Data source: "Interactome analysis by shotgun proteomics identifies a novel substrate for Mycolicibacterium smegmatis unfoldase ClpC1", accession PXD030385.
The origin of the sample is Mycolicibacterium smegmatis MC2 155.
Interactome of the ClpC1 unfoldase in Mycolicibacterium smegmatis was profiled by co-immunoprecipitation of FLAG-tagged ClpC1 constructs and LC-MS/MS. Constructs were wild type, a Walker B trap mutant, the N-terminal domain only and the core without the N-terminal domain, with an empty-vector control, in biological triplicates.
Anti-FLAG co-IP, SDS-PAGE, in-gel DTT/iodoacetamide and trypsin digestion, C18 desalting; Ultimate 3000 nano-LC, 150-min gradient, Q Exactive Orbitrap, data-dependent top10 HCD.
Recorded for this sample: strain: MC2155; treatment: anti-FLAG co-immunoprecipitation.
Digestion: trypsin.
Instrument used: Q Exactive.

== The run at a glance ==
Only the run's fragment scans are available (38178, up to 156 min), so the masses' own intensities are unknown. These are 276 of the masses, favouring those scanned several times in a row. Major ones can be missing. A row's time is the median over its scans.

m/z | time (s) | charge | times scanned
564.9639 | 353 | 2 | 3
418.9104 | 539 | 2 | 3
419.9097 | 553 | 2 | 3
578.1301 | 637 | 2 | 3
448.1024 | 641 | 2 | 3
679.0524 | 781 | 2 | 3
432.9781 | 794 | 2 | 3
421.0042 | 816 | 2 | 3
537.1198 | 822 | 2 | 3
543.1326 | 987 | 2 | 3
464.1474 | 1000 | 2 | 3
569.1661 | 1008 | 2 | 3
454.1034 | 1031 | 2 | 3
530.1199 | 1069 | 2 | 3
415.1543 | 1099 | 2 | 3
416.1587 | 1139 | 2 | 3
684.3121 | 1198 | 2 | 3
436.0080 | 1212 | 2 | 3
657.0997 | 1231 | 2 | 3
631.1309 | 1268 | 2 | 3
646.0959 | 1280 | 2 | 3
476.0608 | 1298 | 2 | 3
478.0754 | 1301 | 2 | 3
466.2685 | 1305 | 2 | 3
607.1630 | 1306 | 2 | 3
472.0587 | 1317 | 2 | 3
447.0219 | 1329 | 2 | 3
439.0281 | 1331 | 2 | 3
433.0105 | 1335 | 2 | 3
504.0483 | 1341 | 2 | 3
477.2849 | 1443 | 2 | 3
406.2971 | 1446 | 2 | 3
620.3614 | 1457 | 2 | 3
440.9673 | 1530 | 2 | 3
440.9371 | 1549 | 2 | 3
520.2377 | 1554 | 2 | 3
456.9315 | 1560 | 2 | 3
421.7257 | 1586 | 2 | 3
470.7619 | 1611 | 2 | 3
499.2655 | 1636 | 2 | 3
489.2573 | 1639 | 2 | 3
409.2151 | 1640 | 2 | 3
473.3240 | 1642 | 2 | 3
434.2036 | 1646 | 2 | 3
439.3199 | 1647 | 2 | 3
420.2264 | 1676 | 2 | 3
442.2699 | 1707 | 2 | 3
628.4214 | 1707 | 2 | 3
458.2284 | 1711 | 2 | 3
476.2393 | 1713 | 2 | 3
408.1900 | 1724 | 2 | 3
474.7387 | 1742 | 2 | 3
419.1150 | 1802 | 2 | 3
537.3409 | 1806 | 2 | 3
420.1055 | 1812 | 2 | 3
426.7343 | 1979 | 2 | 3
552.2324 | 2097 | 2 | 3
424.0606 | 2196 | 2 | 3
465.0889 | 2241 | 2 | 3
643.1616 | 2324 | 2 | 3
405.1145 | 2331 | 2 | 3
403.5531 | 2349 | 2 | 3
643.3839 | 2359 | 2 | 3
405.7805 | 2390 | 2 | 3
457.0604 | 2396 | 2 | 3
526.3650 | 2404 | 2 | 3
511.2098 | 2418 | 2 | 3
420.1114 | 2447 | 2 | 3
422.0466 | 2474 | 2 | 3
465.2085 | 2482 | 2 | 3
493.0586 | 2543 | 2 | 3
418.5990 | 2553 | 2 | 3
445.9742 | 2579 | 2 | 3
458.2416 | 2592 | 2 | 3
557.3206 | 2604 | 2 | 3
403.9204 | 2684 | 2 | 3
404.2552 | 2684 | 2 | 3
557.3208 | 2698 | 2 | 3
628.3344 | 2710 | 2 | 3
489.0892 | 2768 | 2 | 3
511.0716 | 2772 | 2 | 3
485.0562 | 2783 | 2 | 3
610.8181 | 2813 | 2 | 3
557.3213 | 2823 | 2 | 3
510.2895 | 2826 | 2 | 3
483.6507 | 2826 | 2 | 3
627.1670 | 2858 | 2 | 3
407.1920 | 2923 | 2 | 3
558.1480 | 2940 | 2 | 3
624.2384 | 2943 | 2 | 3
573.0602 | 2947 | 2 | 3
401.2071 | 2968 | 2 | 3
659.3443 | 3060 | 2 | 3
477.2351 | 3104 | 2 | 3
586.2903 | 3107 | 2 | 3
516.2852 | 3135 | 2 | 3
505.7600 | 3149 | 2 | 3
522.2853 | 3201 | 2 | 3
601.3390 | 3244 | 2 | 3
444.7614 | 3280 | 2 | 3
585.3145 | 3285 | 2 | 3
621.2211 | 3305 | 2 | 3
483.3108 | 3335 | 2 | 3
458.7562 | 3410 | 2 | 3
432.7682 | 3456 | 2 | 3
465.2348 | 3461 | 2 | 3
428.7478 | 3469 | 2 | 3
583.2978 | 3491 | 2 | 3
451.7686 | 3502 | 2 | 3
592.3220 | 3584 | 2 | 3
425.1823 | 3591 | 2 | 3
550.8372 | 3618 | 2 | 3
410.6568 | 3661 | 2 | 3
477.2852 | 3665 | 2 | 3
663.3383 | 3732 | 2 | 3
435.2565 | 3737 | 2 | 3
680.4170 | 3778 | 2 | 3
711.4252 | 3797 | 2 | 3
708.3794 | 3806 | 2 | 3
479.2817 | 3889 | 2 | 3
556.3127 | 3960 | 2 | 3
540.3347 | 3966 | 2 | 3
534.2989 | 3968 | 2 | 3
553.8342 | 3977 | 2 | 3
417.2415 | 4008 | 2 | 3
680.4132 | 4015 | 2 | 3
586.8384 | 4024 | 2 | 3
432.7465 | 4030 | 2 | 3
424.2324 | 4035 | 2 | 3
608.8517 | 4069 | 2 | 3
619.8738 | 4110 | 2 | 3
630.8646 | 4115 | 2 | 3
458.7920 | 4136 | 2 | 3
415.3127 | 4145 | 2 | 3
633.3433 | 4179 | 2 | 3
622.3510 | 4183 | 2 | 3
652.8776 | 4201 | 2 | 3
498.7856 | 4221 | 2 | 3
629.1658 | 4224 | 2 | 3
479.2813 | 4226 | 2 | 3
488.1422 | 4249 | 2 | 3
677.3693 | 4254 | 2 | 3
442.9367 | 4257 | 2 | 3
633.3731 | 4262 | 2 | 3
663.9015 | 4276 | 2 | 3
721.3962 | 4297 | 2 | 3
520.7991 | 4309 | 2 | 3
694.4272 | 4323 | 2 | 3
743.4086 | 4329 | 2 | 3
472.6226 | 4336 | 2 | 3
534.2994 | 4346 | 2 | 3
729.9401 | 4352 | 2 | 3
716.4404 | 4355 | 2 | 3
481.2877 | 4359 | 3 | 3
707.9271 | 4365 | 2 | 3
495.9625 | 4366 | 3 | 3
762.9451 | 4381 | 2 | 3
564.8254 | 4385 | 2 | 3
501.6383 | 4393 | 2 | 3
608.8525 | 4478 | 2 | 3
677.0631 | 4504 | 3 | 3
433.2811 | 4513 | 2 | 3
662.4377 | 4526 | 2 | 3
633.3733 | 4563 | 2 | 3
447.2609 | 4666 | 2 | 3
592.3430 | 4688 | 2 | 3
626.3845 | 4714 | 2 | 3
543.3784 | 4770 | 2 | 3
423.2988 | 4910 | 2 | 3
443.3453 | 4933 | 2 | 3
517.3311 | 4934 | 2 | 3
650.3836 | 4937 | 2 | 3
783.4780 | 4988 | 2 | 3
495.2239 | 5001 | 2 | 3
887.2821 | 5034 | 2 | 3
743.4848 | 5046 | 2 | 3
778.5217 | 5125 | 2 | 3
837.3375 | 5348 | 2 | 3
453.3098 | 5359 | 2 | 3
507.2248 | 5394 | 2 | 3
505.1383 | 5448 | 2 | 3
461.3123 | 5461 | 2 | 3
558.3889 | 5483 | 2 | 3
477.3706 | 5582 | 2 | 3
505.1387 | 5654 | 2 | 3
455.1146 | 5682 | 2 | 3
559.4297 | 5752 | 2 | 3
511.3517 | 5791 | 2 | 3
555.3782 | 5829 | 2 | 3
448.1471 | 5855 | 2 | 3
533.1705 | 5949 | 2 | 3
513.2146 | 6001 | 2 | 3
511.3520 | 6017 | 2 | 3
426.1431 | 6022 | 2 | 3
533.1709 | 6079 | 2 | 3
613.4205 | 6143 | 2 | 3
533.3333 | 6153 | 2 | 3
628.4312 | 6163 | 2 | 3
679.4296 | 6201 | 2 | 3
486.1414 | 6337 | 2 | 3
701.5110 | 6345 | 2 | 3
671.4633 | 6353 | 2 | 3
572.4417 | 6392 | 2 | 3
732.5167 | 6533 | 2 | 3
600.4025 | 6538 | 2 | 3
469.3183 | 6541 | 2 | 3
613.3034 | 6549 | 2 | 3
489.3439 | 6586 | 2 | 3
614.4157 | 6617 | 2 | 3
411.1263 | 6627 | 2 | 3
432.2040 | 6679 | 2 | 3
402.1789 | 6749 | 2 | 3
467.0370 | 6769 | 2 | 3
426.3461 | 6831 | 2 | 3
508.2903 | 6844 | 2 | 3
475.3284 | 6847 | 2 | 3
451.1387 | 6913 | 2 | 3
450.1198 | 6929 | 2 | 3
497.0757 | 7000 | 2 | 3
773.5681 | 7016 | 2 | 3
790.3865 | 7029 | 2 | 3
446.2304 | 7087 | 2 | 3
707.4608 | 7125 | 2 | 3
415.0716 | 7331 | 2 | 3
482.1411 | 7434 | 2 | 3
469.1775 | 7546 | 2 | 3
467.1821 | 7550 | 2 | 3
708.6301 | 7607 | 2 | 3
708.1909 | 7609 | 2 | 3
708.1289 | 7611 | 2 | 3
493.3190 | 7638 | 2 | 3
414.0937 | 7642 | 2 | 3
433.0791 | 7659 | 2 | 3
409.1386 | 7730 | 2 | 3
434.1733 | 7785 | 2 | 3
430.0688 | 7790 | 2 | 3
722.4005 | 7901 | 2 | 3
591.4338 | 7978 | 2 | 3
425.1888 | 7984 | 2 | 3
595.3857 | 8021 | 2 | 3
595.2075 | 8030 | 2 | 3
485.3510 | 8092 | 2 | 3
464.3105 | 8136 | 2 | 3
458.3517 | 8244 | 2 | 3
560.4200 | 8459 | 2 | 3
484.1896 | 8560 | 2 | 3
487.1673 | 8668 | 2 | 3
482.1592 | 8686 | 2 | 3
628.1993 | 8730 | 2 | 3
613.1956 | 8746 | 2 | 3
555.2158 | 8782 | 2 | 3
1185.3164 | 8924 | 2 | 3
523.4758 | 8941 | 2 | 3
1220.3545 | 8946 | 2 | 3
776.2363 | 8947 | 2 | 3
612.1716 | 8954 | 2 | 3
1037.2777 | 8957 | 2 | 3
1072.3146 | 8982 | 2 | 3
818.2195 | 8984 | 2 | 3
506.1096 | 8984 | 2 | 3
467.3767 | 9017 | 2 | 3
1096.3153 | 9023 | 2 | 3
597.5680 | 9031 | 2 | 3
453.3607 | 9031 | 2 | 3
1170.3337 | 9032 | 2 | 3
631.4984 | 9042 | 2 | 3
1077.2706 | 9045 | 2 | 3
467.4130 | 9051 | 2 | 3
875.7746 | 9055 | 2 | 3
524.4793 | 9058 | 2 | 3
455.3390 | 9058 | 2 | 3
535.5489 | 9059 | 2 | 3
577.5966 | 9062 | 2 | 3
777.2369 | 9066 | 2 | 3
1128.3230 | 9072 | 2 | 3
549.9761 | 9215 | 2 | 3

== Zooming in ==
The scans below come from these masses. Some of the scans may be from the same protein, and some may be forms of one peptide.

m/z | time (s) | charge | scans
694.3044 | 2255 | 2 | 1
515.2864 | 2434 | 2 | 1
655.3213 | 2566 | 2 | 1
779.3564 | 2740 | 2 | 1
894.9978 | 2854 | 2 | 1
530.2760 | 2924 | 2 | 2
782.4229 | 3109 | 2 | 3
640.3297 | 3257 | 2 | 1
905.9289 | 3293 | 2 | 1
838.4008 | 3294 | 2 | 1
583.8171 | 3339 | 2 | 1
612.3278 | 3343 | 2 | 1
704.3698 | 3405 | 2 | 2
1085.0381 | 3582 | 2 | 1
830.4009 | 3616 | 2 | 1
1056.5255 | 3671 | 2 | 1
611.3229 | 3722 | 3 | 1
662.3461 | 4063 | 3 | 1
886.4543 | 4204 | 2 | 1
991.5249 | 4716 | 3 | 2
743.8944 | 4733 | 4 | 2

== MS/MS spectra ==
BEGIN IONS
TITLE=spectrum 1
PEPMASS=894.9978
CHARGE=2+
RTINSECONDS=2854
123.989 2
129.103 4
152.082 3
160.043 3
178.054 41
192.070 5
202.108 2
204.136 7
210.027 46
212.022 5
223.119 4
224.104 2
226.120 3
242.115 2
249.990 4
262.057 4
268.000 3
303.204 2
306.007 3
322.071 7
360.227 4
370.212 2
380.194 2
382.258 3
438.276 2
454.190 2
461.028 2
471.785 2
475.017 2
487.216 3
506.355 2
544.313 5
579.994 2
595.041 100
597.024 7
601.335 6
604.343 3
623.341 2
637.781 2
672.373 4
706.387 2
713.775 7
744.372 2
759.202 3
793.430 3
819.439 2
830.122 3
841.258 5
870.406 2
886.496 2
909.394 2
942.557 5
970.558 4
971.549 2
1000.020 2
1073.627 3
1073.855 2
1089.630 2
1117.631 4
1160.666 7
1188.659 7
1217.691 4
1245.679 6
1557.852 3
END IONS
Marked peaks:
y1-H2O	129.10
y2	204.14
y3	303.20
y4	360.23
b3	382.26
y6	544.31
y7	601.34
b12++	623.34
y8	672.37
b14-H2O++	706.39
b16++	793.43
y9	819.44
a9	942.56
b9	970.56
a10	1089.63
b10	1117.63
a11	1160.67
b11	1188.66
a12	1217.69
b12	1245.68
Ranking:
1) PKRPSGSFIFAGPSGVGK 90%

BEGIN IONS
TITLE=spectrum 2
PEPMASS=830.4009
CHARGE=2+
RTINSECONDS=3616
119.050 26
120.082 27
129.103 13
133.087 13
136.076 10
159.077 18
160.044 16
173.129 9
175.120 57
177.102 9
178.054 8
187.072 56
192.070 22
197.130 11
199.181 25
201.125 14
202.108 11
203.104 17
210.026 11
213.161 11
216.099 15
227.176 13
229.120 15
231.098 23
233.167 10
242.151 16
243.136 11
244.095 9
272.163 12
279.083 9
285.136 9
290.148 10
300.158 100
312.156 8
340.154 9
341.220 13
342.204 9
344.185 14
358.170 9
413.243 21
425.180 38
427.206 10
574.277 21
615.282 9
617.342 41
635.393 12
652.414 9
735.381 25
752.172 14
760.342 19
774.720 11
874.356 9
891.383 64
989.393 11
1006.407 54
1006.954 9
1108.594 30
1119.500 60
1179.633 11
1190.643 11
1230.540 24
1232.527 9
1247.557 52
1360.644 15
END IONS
Marked peaks:
F immonium	120.08
a2	159.08
y1	175.12
b2	187.07
internal LI-CO	199.18
internal ID-CO	201.13
internal LI	227.18
internal ID	229.12
internal IQ	242.15
a3	272.16
internal FH	285.14
y2	290.15
b3	300.16
b4	413.24
y3	427.21
y4	574.28
y10-H2O++	615.28
y6	760.34
y7-NH3	874.36
y7	891.38
y8-NH3	989.39
y8	1006.41
y9	1119.50
y10	1247.56
y11	1360.64
Ranking:
1) DALIQIDMGEFHDR 99%

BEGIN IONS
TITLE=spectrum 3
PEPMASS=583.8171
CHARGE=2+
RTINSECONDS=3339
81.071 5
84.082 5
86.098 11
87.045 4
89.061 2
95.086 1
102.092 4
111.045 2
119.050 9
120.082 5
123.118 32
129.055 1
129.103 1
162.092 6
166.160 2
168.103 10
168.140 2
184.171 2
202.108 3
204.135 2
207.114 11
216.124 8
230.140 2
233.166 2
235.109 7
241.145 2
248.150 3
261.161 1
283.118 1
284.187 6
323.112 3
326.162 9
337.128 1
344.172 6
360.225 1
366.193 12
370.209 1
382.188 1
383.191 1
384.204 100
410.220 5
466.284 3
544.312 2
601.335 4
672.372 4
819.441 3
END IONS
Against scan 1, the neutral mass is about 622.36 Da lighter. The peaks in common include that scan's y2, y4, y6, y7, y8 and y9.
Marked peaks:
K-NH3 immonium	84.08
L/I immonium	86.10
F immonium	120.08
y1-H2O	129.10
y2	204.14
a2	207.11
b2	235.11
y4	360.23
y9++	410.22
y6	544.31
y7	601.34
y8	672.37
y9	819.44
Ranking:
1) SFIFAGPSGVGK 90%

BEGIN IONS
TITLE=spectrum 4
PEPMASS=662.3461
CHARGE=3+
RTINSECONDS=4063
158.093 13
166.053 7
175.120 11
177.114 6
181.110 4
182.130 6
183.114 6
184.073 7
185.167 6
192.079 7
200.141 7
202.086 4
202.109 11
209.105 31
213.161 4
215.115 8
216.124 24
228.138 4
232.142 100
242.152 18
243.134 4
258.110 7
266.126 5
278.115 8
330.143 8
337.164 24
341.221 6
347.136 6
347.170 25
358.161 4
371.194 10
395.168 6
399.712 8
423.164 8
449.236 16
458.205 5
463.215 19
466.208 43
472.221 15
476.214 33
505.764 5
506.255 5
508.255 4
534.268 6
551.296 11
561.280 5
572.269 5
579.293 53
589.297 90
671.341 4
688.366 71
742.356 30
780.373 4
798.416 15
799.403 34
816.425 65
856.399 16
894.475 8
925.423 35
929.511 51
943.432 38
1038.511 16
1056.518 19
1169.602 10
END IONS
Marked peaks:
y1-NH3	158.09
y1	175.12
a2	181.11
internal VL-CO	185.17
internal QV-CO	200.14
b2	209.11
internal VL	213.16
y2-NH3	215.12
internal QV	228.14
y2	232.14
internal LQ	242.15
internal EI	243.13
internal QE	258.11
internal HQ	266.13
internal YN	278.12
y3-NH3	330.14
b3	337.16
internal LQV	341.22
y3	347.17
internal LED	358.16
internal QEI	371.19
internal HQE	395.17
y7-H2O++	399.71
y4-H2O	458.21
b8-H2O++	463.22
b4	466.21
b8++	472.22
y4	476.21
internal HQEI	508.26
a5	551.30
b5-H2O	561.28
y5-NH3	572.27
b5	579.29
y5	589.30
y6-NH3	671.34
y6	688.37
b6	742.36
y7-H2O	798.42
y7-NH3	799.40
y7	816.43
b7	856.40
b8-H2O	925.42
y8	929.51
b8	943.43
b9-H2O	1038.51
b9	1056.52
b10	1169.60
Ranking:
1) AHQEIYNSLLQVLEDGR 99%

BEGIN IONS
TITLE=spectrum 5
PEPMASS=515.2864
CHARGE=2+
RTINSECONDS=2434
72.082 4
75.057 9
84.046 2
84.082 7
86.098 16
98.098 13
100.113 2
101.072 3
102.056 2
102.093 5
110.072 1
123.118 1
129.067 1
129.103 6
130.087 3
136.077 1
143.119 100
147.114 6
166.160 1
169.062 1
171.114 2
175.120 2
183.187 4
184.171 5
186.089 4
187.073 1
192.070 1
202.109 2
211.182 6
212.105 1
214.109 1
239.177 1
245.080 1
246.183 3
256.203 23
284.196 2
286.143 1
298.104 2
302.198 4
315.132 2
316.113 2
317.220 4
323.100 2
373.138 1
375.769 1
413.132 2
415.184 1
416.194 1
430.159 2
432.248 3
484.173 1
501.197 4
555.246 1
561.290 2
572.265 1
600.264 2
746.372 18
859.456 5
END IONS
Marked peaks:
V immonium	72.08
E-H2O immonium	84.05
K-NH3 immonium	84.08
L/I immonium	86.10
Q immonium	101.07
E immonium	102.06
y1-H2O	129.10
y1-NH3	130.09
a1	143.12
y1	147.11
b1	171.11
internal GQ	186.09
internal DA	187.07
internal ED	245.08
y2	246.18
a2	256.20
b2	284.20
internal DAV	286.14
internal EDA-H2O	298.10
internal GQE	315.13
internal EDA	316.11
y3	317.22
internal QED	373.14
internal EDAV	415.18
internal GQED	430.16
y4	432.25
y5	561.29
y7	746.37
y8	859.46
Ranking:
1) [+57.0215]-IIGQEDAVK 90%

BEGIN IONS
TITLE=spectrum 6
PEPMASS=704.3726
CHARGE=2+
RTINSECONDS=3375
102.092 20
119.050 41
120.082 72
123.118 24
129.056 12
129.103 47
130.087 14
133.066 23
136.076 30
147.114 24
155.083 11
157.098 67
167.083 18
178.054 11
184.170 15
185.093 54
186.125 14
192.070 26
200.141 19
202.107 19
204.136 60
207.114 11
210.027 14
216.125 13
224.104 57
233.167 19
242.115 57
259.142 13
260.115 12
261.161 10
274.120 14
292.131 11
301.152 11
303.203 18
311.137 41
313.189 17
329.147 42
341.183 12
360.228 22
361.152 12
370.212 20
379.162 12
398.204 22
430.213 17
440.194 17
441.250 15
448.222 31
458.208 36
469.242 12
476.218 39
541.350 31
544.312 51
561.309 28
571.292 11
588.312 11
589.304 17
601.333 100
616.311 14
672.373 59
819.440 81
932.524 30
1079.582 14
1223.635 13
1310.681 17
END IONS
Relative to scan 3, this peptide measures about 241.11 Da heavier. The peaks in common include that scan's y2, y4, y6, y7, y8 and y9. Shifted by that mass: that scan's b2 to 476.22 (b5 here).
Marked peaks:
F immonium	120.08
y1-H2O	129.10
y1-NH3	130.09
y1	147.11
internal GP	155.08
a2	157.10
b2-H2O	167.08
b2	185.09
y2-H2O	186.13
y2	204.14
b3-H2O	224.10
internal FI-CO	233.17
b3	242.12
internal FI	261.16
internal GSF-H2O	274.12
internal GSF	292.13
a4	301.15
y3	303.20
b4-H2O	311.14
b4	329.15
internal PSGV	341.18
y4	360.23
internal SGSF	379.16
internal PSGVG	398.20
a5	448.22
b5-H2O	458.21
b5	476.22
y6	544.31
a6	561.31
b6-H2O	571.29
b6	589.30
y7	601.33
y8	672.37
y9	819.44
y10	932.52
y14	1310.68
Ranking:
1) PSGSFIFAGPSGVGK 99%

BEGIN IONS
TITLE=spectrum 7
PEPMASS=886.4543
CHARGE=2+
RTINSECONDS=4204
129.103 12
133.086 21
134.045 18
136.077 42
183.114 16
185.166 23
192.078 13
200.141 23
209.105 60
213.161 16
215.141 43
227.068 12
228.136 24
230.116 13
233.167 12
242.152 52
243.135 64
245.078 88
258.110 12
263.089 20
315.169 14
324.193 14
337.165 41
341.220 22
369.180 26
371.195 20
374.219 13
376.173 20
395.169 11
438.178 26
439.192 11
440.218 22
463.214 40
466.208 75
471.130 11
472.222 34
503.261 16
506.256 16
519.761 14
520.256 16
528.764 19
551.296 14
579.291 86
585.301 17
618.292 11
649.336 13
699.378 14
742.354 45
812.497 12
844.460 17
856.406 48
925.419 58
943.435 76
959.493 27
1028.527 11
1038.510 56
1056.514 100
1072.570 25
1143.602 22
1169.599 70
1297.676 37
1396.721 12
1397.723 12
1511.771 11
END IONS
Relative to scan 4, this peptide measures about 213.12 Da lighter. Shared peaks include that scan's b4, b5, b6, b7, b8, b8++, b9 and b10. Shifted by that mass: scan 4's y3 to 134.05 (y1 here), y4 to 263.09 (y2 here), y5 to 376.17 (y3 here).
Marked peaks:
y1	134.05
Y immonium	136.08
internal VL-CO	185.17
internal QV-CO	200.14
b2	209.11
internal VL	213.16
internal EI-CO	215.14
internal QV	228.14
internal QE-CO	230.12
internal LQ	242.15
internal EI	243.14
y2-H2O	245.08
internal QE	258.11
y2	263.09
internal NSL	315.17
b3	337.17
internal LQV	341.22
internal QEI	371.20
y3	376.17
internal HQE	395.17
b8-H2O++	463.21
b4	466.21
b8++	472.22
b9-H2O++	519.76
b9-NH3++	520.26
b9++	528.76
a5	551.30
b5	579.29
b10++	585.30
b11++	649.34
b6	742.35
b7	856.41
b8-H2O	925.42
b8	943.44
a9	1028.53
b9-H2O	1038.51
b9	1056.51
b10	1169.60
b11	1297.68
b12	1396.72
b12 isotope	1397.72
Ranking:
1) AHQEIYNSLLQVLED 99%

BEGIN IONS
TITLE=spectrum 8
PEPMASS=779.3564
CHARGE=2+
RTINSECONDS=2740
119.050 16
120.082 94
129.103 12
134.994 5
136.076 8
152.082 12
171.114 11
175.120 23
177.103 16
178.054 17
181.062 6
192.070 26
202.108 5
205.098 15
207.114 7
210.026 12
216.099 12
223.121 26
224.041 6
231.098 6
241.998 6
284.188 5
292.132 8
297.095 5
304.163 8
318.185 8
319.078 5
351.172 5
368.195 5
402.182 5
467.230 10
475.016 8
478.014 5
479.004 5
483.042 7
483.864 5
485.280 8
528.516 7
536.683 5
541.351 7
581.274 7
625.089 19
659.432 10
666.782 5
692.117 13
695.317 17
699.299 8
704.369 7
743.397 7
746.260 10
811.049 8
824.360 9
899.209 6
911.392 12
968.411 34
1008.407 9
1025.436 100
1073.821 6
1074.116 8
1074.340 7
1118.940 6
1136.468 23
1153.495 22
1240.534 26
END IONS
Marked peaks:
F immonium	120.08
Y immonium	136.08
b2	171.11
y1	175.12
internal GF-CO	177.10
internal GF	205.10
internal SQ	216.10
internal GFS	292.13
y2	304.16
b3	318.19
y3	467.23
y4	581.27
y5	695.32
y6	824.36
y7	911.39
y8	968.41
y9-NH3	1008.41
y9	1025.44
y10-NH3	1136.47
y10	1153.50
y11	1240.53
Ranking:
1) LGFSQGGSENNYER 99%

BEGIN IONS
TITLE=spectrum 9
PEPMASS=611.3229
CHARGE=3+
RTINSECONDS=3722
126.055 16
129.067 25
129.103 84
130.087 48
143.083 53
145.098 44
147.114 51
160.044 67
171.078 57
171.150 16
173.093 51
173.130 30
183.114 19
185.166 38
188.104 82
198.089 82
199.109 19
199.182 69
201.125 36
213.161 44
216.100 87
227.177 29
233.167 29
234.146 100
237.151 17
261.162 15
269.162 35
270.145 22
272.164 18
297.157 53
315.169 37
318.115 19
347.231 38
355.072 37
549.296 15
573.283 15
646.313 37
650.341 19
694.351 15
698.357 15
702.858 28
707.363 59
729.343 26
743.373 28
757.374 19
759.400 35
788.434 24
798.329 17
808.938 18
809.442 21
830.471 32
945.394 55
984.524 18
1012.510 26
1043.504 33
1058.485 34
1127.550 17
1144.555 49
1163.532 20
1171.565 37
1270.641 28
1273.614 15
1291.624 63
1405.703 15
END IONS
Marked peaks: none
Ranking: unknown

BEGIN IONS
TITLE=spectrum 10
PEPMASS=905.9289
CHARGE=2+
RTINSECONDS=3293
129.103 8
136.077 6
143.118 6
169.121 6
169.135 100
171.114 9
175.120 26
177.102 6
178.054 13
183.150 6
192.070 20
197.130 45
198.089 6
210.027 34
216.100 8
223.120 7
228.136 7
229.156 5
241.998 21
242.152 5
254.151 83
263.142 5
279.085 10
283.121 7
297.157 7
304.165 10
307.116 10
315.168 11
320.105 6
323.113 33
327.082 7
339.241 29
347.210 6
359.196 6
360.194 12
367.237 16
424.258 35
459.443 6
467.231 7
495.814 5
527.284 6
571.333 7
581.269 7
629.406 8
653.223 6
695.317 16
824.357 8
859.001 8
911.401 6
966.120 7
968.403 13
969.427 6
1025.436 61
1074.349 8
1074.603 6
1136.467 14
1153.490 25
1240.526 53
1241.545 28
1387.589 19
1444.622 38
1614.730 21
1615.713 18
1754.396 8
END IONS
Compared with scan 8, the neutral mass is about 253.14 Da heavier. Recurring here: scan 8's y4, y5, y6, y7, y8, y9, y10 and y11. Shifted by that mass: that scan's b2 to 424.26 (b5 here), b3 to 571.33 (b6 here).
Marked peaks:
Y immonium	136.08
internal GL-CO	143.12
a2	169.14
internal GL	171.11
y1	175.12
b2	197.13
internal SQ-H2O	198.09
internal SQ	216.10
internal GLG	228.14
b3	254.15
y2	304.17
a4	339.24
b4	367.24
b5	424.26
y3	467.23
b6	571.33
y4	581.27
y5	695.32
y6	824.36
y7	911.40
y8	968.40
y9	1025.44
y10-NH3	1136.47
y10	1153.49
y11	1240.53
y12	1387.59
y13	1444.62
y15	1614.73
Ranking:
1) [+26.0157]-AVGLGFSQGGSENNYER 90%

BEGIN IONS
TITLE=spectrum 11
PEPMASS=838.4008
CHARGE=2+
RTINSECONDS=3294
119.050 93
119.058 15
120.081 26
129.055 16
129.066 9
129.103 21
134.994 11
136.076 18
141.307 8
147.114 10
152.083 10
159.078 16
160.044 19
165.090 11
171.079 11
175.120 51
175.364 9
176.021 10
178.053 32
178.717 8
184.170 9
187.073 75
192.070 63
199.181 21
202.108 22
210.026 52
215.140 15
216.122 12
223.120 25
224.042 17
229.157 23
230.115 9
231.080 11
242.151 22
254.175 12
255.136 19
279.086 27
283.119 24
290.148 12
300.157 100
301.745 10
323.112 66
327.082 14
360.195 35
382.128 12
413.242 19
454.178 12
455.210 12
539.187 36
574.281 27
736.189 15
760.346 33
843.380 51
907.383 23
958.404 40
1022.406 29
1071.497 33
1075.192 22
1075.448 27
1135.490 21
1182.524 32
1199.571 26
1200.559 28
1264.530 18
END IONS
Compared with scan 2, this peptide measures about 16.00 Da heavier. Shared peaks include that scan's b2, b3, b4, y1, y2, y4 and y6. Shifted by that mass: scan 2's y7 to 907.38, y8 to 1022.41, y9 to 1135.49.
Marked peaks:
F immonium	120.08
a2	159.08
y1	175.12
b2	187.07
y2	290.15
b3	300.16
b4	413.24
y4	574.28
y6	760.35
y7-CH4SO	843.38
y7	907.38
y8-CH4SO	958.40
y8	1022.41
y9-CH4SO	1071.50
y9	1135.49
Ranking:
1) DALIQIDM[+15.9949]GEFHDR 99%

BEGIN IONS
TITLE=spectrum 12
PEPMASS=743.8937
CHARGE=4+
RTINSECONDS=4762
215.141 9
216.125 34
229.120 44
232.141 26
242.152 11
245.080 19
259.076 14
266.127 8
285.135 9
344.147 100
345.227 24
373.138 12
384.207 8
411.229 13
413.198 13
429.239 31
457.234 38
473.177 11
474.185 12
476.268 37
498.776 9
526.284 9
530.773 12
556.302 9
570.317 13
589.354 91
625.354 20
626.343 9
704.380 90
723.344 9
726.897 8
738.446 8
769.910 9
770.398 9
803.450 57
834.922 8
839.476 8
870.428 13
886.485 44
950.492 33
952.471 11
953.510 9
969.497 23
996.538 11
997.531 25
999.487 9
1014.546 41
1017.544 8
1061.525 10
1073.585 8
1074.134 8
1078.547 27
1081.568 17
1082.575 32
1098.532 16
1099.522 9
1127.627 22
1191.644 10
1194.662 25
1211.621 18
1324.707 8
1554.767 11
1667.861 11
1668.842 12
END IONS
Marked peaks:
internal LT	215.14
b2	229.12
y2	232.14
internal QL	242.15
internal DE	245.08
internal HQ	266.13
internal FH	285.14
b3	344.15
y3	345.23
internal QDE	373.14
internal VFH	384.21
internal FHQ	413.20
a4	429.24
b4	457.23
internal TQDE	474.19
y4	476.27
internal FHQL	526.28
y9-H2O++	530.77
b5	570.32
y5	589.35
y6	704.38
y7	803.45
y8-CH4SO	886.49
y8	950.49
b8	953.51
y9-CH4SO	1014.55
y9-NH3	1061.53
y9	1078.55
b9	1081.57
b9 isotope	1082.58
y10-CH4SO	1127.63
b10	1194.66
Ranking:
1) IDDIIVFHQLTQDEIIQM[+15.9949]VDLMIGR as its M+1 isotope 98%

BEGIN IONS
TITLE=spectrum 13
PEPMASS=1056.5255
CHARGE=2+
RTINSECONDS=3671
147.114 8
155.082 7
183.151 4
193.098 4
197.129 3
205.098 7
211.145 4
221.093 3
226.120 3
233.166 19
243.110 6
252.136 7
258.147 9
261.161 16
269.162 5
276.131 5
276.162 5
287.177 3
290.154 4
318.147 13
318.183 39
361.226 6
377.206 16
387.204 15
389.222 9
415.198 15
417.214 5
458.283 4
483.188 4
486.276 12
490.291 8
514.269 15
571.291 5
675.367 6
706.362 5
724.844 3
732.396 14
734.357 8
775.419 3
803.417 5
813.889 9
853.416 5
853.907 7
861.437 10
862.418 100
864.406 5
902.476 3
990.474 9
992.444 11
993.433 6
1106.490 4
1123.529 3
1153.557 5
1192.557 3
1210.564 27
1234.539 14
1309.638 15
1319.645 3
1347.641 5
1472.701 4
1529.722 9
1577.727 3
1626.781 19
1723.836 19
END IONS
Marked peaks:
y1	147.11
internal PG	155.08
internal GY-CO	193.10
internal FG	205.10
internal GY	221.09
internal GAP	226.12
a2	233.17
internal GGQ	243.11
internal PPG	252.14
y2-H2O	258.15
b2	261.16
y2	276.16
internal PGY	318.15
b3	318.18
a4	361.23
y3	377.21
b4	389.22
internal PPGY	415.20
internal PGYV	417.21
a5	458.28
b5	486.28
y4	490.29
internal PPGYV	514.27
internal PPGYVG	571.29
y6	675.37
y7	732.40
a8	775.42
b8	803.42
y15++	813.89
y16-H2O++	853.42
y16-NH3++	853.91
y8	861.44
y16++	862.42
b9	902.48
y9	990.47
y10	1153.56
y11-H2O	1192.56
y11	1210.56
y12	1309.64
y13	1472.70
y14	1529.72
y15	1626.78
y16	1723.84
Ranking:
1) LFGAPPGYVGYEEGGQLTEK 99%

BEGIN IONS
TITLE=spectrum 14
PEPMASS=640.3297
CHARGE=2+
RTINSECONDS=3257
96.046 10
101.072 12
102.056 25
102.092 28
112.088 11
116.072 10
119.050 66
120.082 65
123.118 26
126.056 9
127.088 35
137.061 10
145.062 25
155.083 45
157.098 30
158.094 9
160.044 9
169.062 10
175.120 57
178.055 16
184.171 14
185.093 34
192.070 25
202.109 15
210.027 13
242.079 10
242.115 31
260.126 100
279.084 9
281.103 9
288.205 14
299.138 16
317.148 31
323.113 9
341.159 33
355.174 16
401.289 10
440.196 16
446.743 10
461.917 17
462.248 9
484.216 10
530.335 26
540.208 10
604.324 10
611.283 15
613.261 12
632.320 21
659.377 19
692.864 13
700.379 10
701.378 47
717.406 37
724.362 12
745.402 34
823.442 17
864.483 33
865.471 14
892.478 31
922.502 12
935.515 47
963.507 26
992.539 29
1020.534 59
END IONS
Marked peaks:
R-NH3 immonium	112.09
F immonium	120.08
y2-H2O	145.06
y3-H2O	242.12
y3	260.13
y4-H2O	299.14
y4	317.15
b8++	446.74
a6	604.32
b6	632.32
a7	717.41
b7	745.40
a8	864.48
b8	892.48
a9	935.52
b9	963.51
a10	992.54
b10	1020.53
Ranking:
1) RPSGSFIFAGPSG 85%
2) something else 15%

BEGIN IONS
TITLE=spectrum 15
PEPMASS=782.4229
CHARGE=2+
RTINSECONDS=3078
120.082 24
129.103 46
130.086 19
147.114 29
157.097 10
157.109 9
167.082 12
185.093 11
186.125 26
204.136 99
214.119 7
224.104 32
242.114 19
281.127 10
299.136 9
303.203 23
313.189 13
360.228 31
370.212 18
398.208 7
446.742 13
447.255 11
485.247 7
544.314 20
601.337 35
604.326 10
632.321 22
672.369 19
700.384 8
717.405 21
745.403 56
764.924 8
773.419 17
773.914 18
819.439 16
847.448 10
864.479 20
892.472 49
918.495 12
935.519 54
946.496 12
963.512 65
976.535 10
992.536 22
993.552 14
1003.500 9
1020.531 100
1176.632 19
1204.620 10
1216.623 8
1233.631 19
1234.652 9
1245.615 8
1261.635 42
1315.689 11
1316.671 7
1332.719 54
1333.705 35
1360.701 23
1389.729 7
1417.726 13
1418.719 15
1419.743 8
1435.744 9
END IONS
Relative to scan 6, this peptide measures about 156.10 Da heavier. The peaks in common include that scan's y1, y2, y3, y4, y6, y7, y8 and y9. Shifted by that mass: that scan's b4 to 485.25 (b5 here), b5 to 632.32 (b6 here), b6 to 745.40 (b7 here).
Marked peaks:
F immonium	120.08
y1-H2O	129.10
y1-NH3	130.09
y1	147.11
internal GV	157.10
internal PS-H2O	167.08
internal PS	185.09
y2-H2O	186.13
y2	204.14
internal GVG	214.12
internal PSG-H2O	224.10
internal PSG	242.11
internal GPSG	299.14
y3	303.20
y4	360.23
internal PSGVG	398.21
b8++	446.74
y5	447.26
b5	485.25
y6	544.31
y7	601.34
a6	604.33
b6	632.32
y8	672.37
a7	717.41
b7	745.40
prec-H2O++	773.42
prec-NH3++	773.91
y9	819.44
a8	864.48
b8	892.47
a9	935.52
b9-NH3	946.50
b9	963.51
a10	992.54
b10-NH3	1003.50
b10	1020.53
b12	1204.62
b13	1261.64
a14	1332.72
b14	1360.70
y15-H2O	1389.73
b15	1417.73
b15 isotope	1418.72
Ranking:
1) RPSGSFIFAGPSGVGK 99%

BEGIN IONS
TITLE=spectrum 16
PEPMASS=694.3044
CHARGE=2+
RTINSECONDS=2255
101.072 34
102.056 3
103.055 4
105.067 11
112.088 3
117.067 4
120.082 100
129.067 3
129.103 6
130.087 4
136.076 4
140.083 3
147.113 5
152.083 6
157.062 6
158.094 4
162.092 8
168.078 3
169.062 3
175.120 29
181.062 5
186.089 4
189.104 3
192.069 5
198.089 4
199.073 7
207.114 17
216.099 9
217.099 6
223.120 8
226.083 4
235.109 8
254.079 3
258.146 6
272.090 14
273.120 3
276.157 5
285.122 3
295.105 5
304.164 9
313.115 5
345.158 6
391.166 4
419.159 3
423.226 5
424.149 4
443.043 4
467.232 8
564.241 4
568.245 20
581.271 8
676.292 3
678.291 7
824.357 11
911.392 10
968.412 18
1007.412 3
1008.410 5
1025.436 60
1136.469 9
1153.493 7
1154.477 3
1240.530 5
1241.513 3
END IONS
Relative to scan 8, this peptide measures about 170.10 Da lighter. Recurring here: scan 8's y3, y4, y6, y7, y8, y9, y10 and y11.
Marked peaks:
Q immonium	101.07
E immonium	102.06
R-NH3 immonium	112.09
F immonium	120.08
Y immonium	136.08
y1-NH3	158.09
y1	175.12
internal QG	186.09
internal SQ-H2O	198.09
a2	207.11
internal SQ	216.10
b2-H2O	217.10
b2	235.11
internal SQG	273.12
y2	304.16
b3-H2O	345.16
y3	467.23
b6	564.24
y10-H2O++	568.25
y4	581.27
y5-NH3	678.29
y6	824.36
y7	911.39
y8	968.41
y9-NH3	1008.41
y9	1025.44
y10-NH3	1136.47
y10	1153.49
y11	1240.53
Ranking:
1) FSQGGSENNYER 99%

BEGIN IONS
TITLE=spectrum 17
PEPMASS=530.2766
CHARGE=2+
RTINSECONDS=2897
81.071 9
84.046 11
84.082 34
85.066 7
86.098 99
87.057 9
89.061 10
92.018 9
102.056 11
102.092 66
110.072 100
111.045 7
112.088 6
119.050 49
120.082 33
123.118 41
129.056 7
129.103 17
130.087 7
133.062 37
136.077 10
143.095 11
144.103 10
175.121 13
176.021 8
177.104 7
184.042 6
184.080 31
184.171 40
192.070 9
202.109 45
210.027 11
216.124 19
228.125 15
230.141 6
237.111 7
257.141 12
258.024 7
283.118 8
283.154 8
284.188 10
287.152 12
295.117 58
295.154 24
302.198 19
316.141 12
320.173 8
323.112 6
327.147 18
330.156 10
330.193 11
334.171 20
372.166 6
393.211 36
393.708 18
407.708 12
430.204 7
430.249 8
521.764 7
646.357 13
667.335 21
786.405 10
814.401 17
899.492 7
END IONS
Marked peaks: none
Ranking: no confident match

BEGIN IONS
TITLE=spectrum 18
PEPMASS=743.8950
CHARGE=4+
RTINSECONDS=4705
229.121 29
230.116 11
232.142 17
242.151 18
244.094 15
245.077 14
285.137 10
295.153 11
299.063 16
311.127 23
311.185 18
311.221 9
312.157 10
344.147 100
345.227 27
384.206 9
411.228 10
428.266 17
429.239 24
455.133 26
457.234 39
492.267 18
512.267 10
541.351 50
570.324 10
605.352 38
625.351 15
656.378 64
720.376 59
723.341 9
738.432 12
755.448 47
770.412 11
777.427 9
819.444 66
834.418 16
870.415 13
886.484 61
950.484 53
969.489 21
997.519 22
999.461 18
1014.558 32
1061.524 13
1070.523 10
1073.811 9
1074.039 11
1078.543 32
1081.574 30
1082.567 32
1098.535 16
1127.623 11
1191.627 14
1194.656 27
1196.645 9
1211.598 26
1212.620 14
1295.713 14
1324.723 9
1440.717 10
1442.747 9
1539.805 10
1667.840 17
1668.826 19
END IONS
Marked peaks:
b2	229.12
internal TQ	230.12
y2	232.14
internal QL	242.15
internal QD	244.09
internal DE	245.08
internal FH	285.14
b3	344.15
y3	345.23
internal VFH	384.21
y4-CH4SO	428.27
a4	429.24
b4	457.23
y4	492.27
internal VFHQ	512.27
y5-CH4SO	541.35
b5	570.32
y5	605.35
y6-CH4SO	656.38
y6	720.38
y7-CH4SO	755.45
y7	819.44
b14++	834.42
y8-CH4SO	886.48
y8	950.48
y9-NH3	1061.52
y9	1078.54
b9	1081.57
y10	1191.63
b10	1194.66
b11	1295.71
b14	1667.84
Ranking:
1) IDDIIVFHQLTQDEIIQMVDLM[+15.9949]IGR as its M+1 isotope 99%

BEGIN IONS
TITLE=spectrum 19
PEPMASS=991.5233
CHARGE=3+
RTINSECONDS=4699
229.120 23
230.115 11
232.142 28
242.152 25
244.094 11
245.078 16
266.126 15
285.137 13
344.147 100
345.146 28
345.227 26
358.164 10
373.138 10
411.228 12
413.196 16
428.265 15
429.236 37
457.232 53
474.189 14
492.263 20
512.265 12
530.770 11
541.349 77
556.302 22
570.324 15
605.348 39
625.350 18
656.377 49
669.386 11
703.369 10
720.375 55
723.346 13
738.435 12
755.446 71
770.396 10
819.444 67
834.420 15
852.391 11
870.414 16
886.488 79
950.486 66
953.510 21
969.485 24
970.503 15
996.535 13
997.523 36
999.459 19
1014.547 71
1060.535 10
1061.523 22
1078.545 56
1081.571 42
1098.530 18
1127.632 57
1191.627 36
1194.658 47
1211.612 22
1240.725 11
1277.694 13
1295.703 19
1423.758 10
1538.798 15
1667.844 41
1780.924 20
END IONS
Marked peaks:
b2	229.12
internal TQ	230.12
y2	232.14
internal QL	242.15
internal QD	244.09
internal DE	245.08
internal HQ	266.13
internal FH	285.14
b3	344.15
y3	345.23
internal DEI	358.16
internal QDE	373.14
internal FHQ	413.20
y4-CH4SO	428.27
a4	429.24
b4	457.23
internal TQDE	474.19
y4	492.26
internal VFHQ	512.27
y9-H2O++	530.77
y5-CH4SO	541.35
y5	605.35
y6-CH4SO	656.38
b6	669.39
y6	720.38
y7-CH4SO	755.45
y7	819.44
b14++	834.42
y8-CH4SO	886.49
y8	950.49
b8	953.51
y9-CH4SO	1014.55
y9-H2O	1060.54
y9-NH3	1061.52
y9	1078.55
b9	1081.57
y10-CH4SO	1127.63
y10	1191.63
b10	1194.66
b11-H2O	1277.69
b11	1295.70
b12	1423.76
b13	1538.80
b14	1667.84
b15	1780.92
Ranking:
1) IDDIIVFHQLTQDEIIQMVDLM[+15.9949]IGR as its M+1 isotope 99%

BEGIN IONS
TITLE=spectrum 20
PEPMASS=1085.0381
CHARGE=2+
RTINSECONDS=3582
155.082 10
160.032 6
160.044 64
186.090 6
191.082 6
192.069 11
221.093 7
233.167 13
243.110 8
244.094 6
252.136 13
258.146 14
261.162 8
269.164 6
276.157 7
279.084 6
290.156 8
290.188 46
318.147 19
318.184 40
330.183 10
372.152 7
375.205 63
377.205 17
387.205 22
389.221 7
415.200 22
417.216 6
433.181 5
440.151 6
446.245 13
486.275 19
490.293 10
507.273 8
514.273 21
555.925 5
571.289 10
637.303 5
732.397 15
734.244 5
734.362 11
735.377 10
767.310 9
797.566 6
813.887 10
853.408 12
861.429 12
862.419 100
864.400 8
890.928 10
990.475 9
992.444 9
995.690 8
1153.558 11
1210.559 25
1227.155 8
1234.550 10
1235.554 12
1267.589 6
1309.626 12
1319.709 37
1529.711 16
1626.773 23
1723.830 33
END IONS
Against scan 13, this peptide measures about 57.03 Da heavier. The peaks in common include that scan's y10, y11, y12, y14, y15, y15++, y16 and y16++. Shifted by that mass: scan 13's b2 to 318.18, b3 to 375.21, b4 to 446.25.
Marked peaks:
internal PG	155.08
internal GQ	186.09
internal GY	221.09
internal GGQ	243.11
internal EGG	244.09
internal PPG	252.14
y2-H2O	258.15
y2	276.16
a2	290.19
internal PGY	318.15
b2	318.18
internal EGGQ	372.15
b3	375.21
y3	377.21
internal PPGY	415.20
internal PGYV	417.22
b4	446.25
y4	490.29
internal PPGYV	514.27
internal PPGYVG	571.29
internal PGYVGY	637.30
y7	732.40
y15++	813.89
y16-H2O++	853.41
y8	861.43
y16++	862.42
y9	990.48
y10	1153.56
y11	1210.56
y12	1309.63
y14	1529.71
y15	1626.77
y16	1723.83
Ranking:
1) [+57.0215]-LFGAPPGYVGYEEGGQLTEK 70%
2) something else 30%

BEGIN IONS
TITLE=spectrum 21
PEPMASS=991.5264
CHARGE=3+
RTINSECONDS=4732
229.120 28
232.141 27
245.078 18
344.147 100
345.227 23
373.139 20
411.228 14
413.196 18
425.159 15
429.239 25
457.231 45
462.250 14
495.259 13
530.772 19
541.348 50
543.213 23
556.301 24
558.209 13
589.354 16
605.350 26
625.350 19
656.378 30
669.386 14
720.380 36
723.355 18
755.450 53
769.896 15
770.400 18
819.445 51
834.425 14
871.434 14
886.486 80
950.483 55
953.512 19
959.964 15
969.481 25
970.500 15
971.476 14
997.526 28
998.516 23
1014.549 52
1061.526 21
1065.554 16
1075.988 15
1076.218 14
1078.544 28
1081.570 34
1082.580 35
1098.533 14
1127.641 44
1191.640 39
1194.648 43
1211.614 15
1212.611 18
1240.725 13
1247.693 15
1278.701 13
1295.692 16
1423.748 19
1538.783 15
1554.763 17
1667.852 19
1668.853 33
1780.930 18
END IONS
Marked peaks:
b2	229.12
y2	232.14
internal DE	245.08
b3	344.15
y3	345.23
internal QDE	373.14
internal FHQ	413.20
a4	429.24
b4	457.23
y9-H2O++	530.77
y5-CH4SO	541.35
y5	605.35
y6-CH4SO	656.38
b6	669.39
y6	720.38
y7-CH4SO	755.45
b13++	769.90
b13++ isotope	770.40
y7	819.45
b14++	834.43
y8-CH4SO	886.49
y8	950.48
b8	953.51
y9-CH4SO	1014.55
y9-NH3	1061.53
y9	1078.54
b9	1081.57
b9 isotope	1082.58
y10	1191.64
b10	1194.65
b11-NH3	1278.70
b11	1295.69
b12	1423.75
b13	1538.78
b14	1667.85
b14 isotope	1668.85
b15	1780.93
Ranking:
1) IDDIIVFHQLTQDEIIQMVDLM[+15.9949]IGR as its M+1 isotope 98%

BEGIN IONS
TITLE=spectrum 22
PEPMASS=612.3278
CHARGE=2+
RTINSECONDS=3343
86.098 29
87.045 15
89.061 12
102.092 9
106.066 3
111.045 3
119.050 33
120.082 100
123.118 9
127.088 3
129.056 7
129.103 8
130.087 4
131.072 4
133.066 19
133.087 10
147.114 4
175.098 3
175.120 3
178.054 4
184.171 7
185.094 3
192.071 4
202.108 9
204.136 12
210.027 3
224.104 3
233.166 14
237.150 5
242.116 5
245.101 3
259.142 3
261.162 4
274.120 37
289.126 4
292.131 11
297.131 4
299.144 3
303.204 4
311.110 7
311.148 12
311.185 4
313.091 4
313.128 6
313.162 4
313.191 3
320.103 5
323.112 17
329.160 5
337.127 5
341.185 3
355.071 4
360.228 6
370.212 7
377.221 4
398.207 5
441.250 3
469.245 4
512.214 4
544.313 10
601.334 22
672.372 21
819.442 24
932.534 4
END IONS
Against scan 3, this peptide measures about 57.02 Da heavier. The peaks in common include scan 3's y2, y4, y6, y7, y8 and y9. Shifted by that mass: scan 3's b2 to 292.13 (b3 here).
Marked peaks:
L/I immonium	86.10
F immonium	120.08
y1-H2O	129.10
y1-NH3	130.09
y1	147.11
internal PS	185.09
y2	204.14
internal GPS-H2O	224.10
internal FI-CO	233.17
internal GPS	242.12
internal FI	261.16
b3-H2O	274.12
b3	292.13
y3	303.20
internal PSGV	341.19
y4	360.23
internal PSGVG	398.21
y6	544.31
y7	601.33
y8	672.37
y9	819.44
y10	932.53
Ranking:
1) GSFIFAGPSGVGK 99%

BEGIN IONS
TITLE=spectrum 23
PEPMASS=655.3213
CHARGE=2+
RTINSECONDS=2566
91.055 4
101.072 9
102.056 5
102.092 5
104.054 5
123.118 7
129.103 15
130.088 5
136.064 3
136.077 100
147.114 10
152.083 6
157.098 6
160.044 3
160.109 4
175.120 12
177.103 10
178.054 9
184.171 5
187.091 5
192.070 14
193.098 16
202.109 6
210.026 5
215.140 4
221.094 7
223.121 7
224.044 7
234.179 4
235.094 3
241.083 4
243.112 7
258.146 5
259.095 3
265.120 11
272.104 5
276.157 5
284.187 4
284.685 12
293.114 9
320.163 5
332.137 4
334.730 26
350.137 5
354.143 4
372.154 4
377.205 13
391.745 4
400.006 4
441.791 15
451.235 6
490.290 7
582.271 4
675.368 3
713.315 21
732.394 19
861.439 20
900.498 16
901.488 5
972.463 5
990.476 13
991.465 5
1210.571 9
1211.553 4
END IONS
Against scan 13, this peptide measures about 802.41 Da lighter. The peaks in common include that scan's y2, y3, y4, y6, y7, y8, y9 and y11.
Marked peaks:
Q immonium	101.07
E immonium	102.06
a2	129.10
y1-NH3	130.09
Y immonium	136.08
y1	147.11
b2	157.10
internal GY-CO	193.10
internal LT	215.14
internal GY	221.09
internal EE-H2O	241.08
internal GGQ	243.11
y2-H2O	258.15
internal EE	259.10
internal YE-CO	265.12
y2	276.16
internal YE	293.11
b3	320.16
internal GYE	350.14
internal EGGQ	372.15
y3	377.21
y4	490.29
y6	675.37
y7	732.39
y8	861.44
y9-H2O	972.46
y9	990.48
y11	1210.57
Ranking:
1) VGYEEGGQLTEK 99%

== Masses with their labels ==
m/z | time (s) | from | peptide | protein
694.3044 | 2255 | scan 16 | FSQGGSENNYER | clpC1
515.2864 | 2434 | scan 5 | [+57.0215]-IIGQEDAVK | clpC1
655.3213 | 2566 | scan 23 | VGYEEGGQLTEK | clpC1
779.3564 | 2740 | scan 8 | LGFSQGGSENNYER | clpC1
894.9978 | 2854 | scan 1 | PKRPSGSFIFAGPSGVGK | clpC1
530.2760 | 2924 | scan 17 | unknown | -
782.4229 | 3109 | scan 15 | RPSGSFIFAGPSGVGK | clpC1
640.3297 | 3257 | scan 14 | RPSGSFIFAGPSG | clpC1
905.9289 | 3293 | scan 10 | [+26.0157]-AVGLGFSQGGSENNYER | clpC1
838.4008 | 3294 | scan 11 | DALIQIDM[+15.9949]GEFHDR | clpC1
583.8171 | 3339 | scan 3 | SFIFAGPSGVGK | clpC1
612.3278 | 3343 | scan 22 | GSFIFAGPSGVGK | clpC1
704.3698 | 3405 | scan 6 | PSGSFIFAGPSGVGK | clpC1
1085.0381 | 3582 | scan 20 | [+57.0215]-LFGAPPGYVGYEEGGQLTEK (uncertain) | clpC1, if the peptide is right
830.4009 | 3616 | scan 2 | DALIQIDMGEFHDR | clpC1
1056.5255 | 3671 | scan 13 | LFGAPPGYVGYEEGGQLTEK | clpC1
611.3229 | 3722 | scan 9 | unknown | -
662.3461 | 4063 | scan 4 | AHQEIYNSLLQVLEDGR | clpC1
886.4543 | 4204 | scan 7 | AHQEIYNSLLQVLED | clpC1
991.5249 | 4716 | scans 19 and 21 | IDDIIVFHQLTQDEIIQMVDLM[+15.9949]IGR as its M+1 isotope | clpC1
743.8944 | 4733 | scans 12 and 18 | IDDIIVFHQLTQDEIIQMVDLM[+15.9949]IGR as its M+1 isotope | clpC1

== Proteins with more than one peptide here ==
- Scans 1, 2, 3, 4, 5, 6, 7, 8, 10, 11, 12, 13, 14, 15, 16, 18, 19, 21, 22 and 23: 16 peptides of ATP-dependent Clp protease ATP-binding subunit ClpC1 (clpC1, A0R574). These scans cover residues 518-526, 542-559, 575-588, 594-613, 630-646, 676-692 and 713-737 of its 848 residues. Scan 20 may belong here too.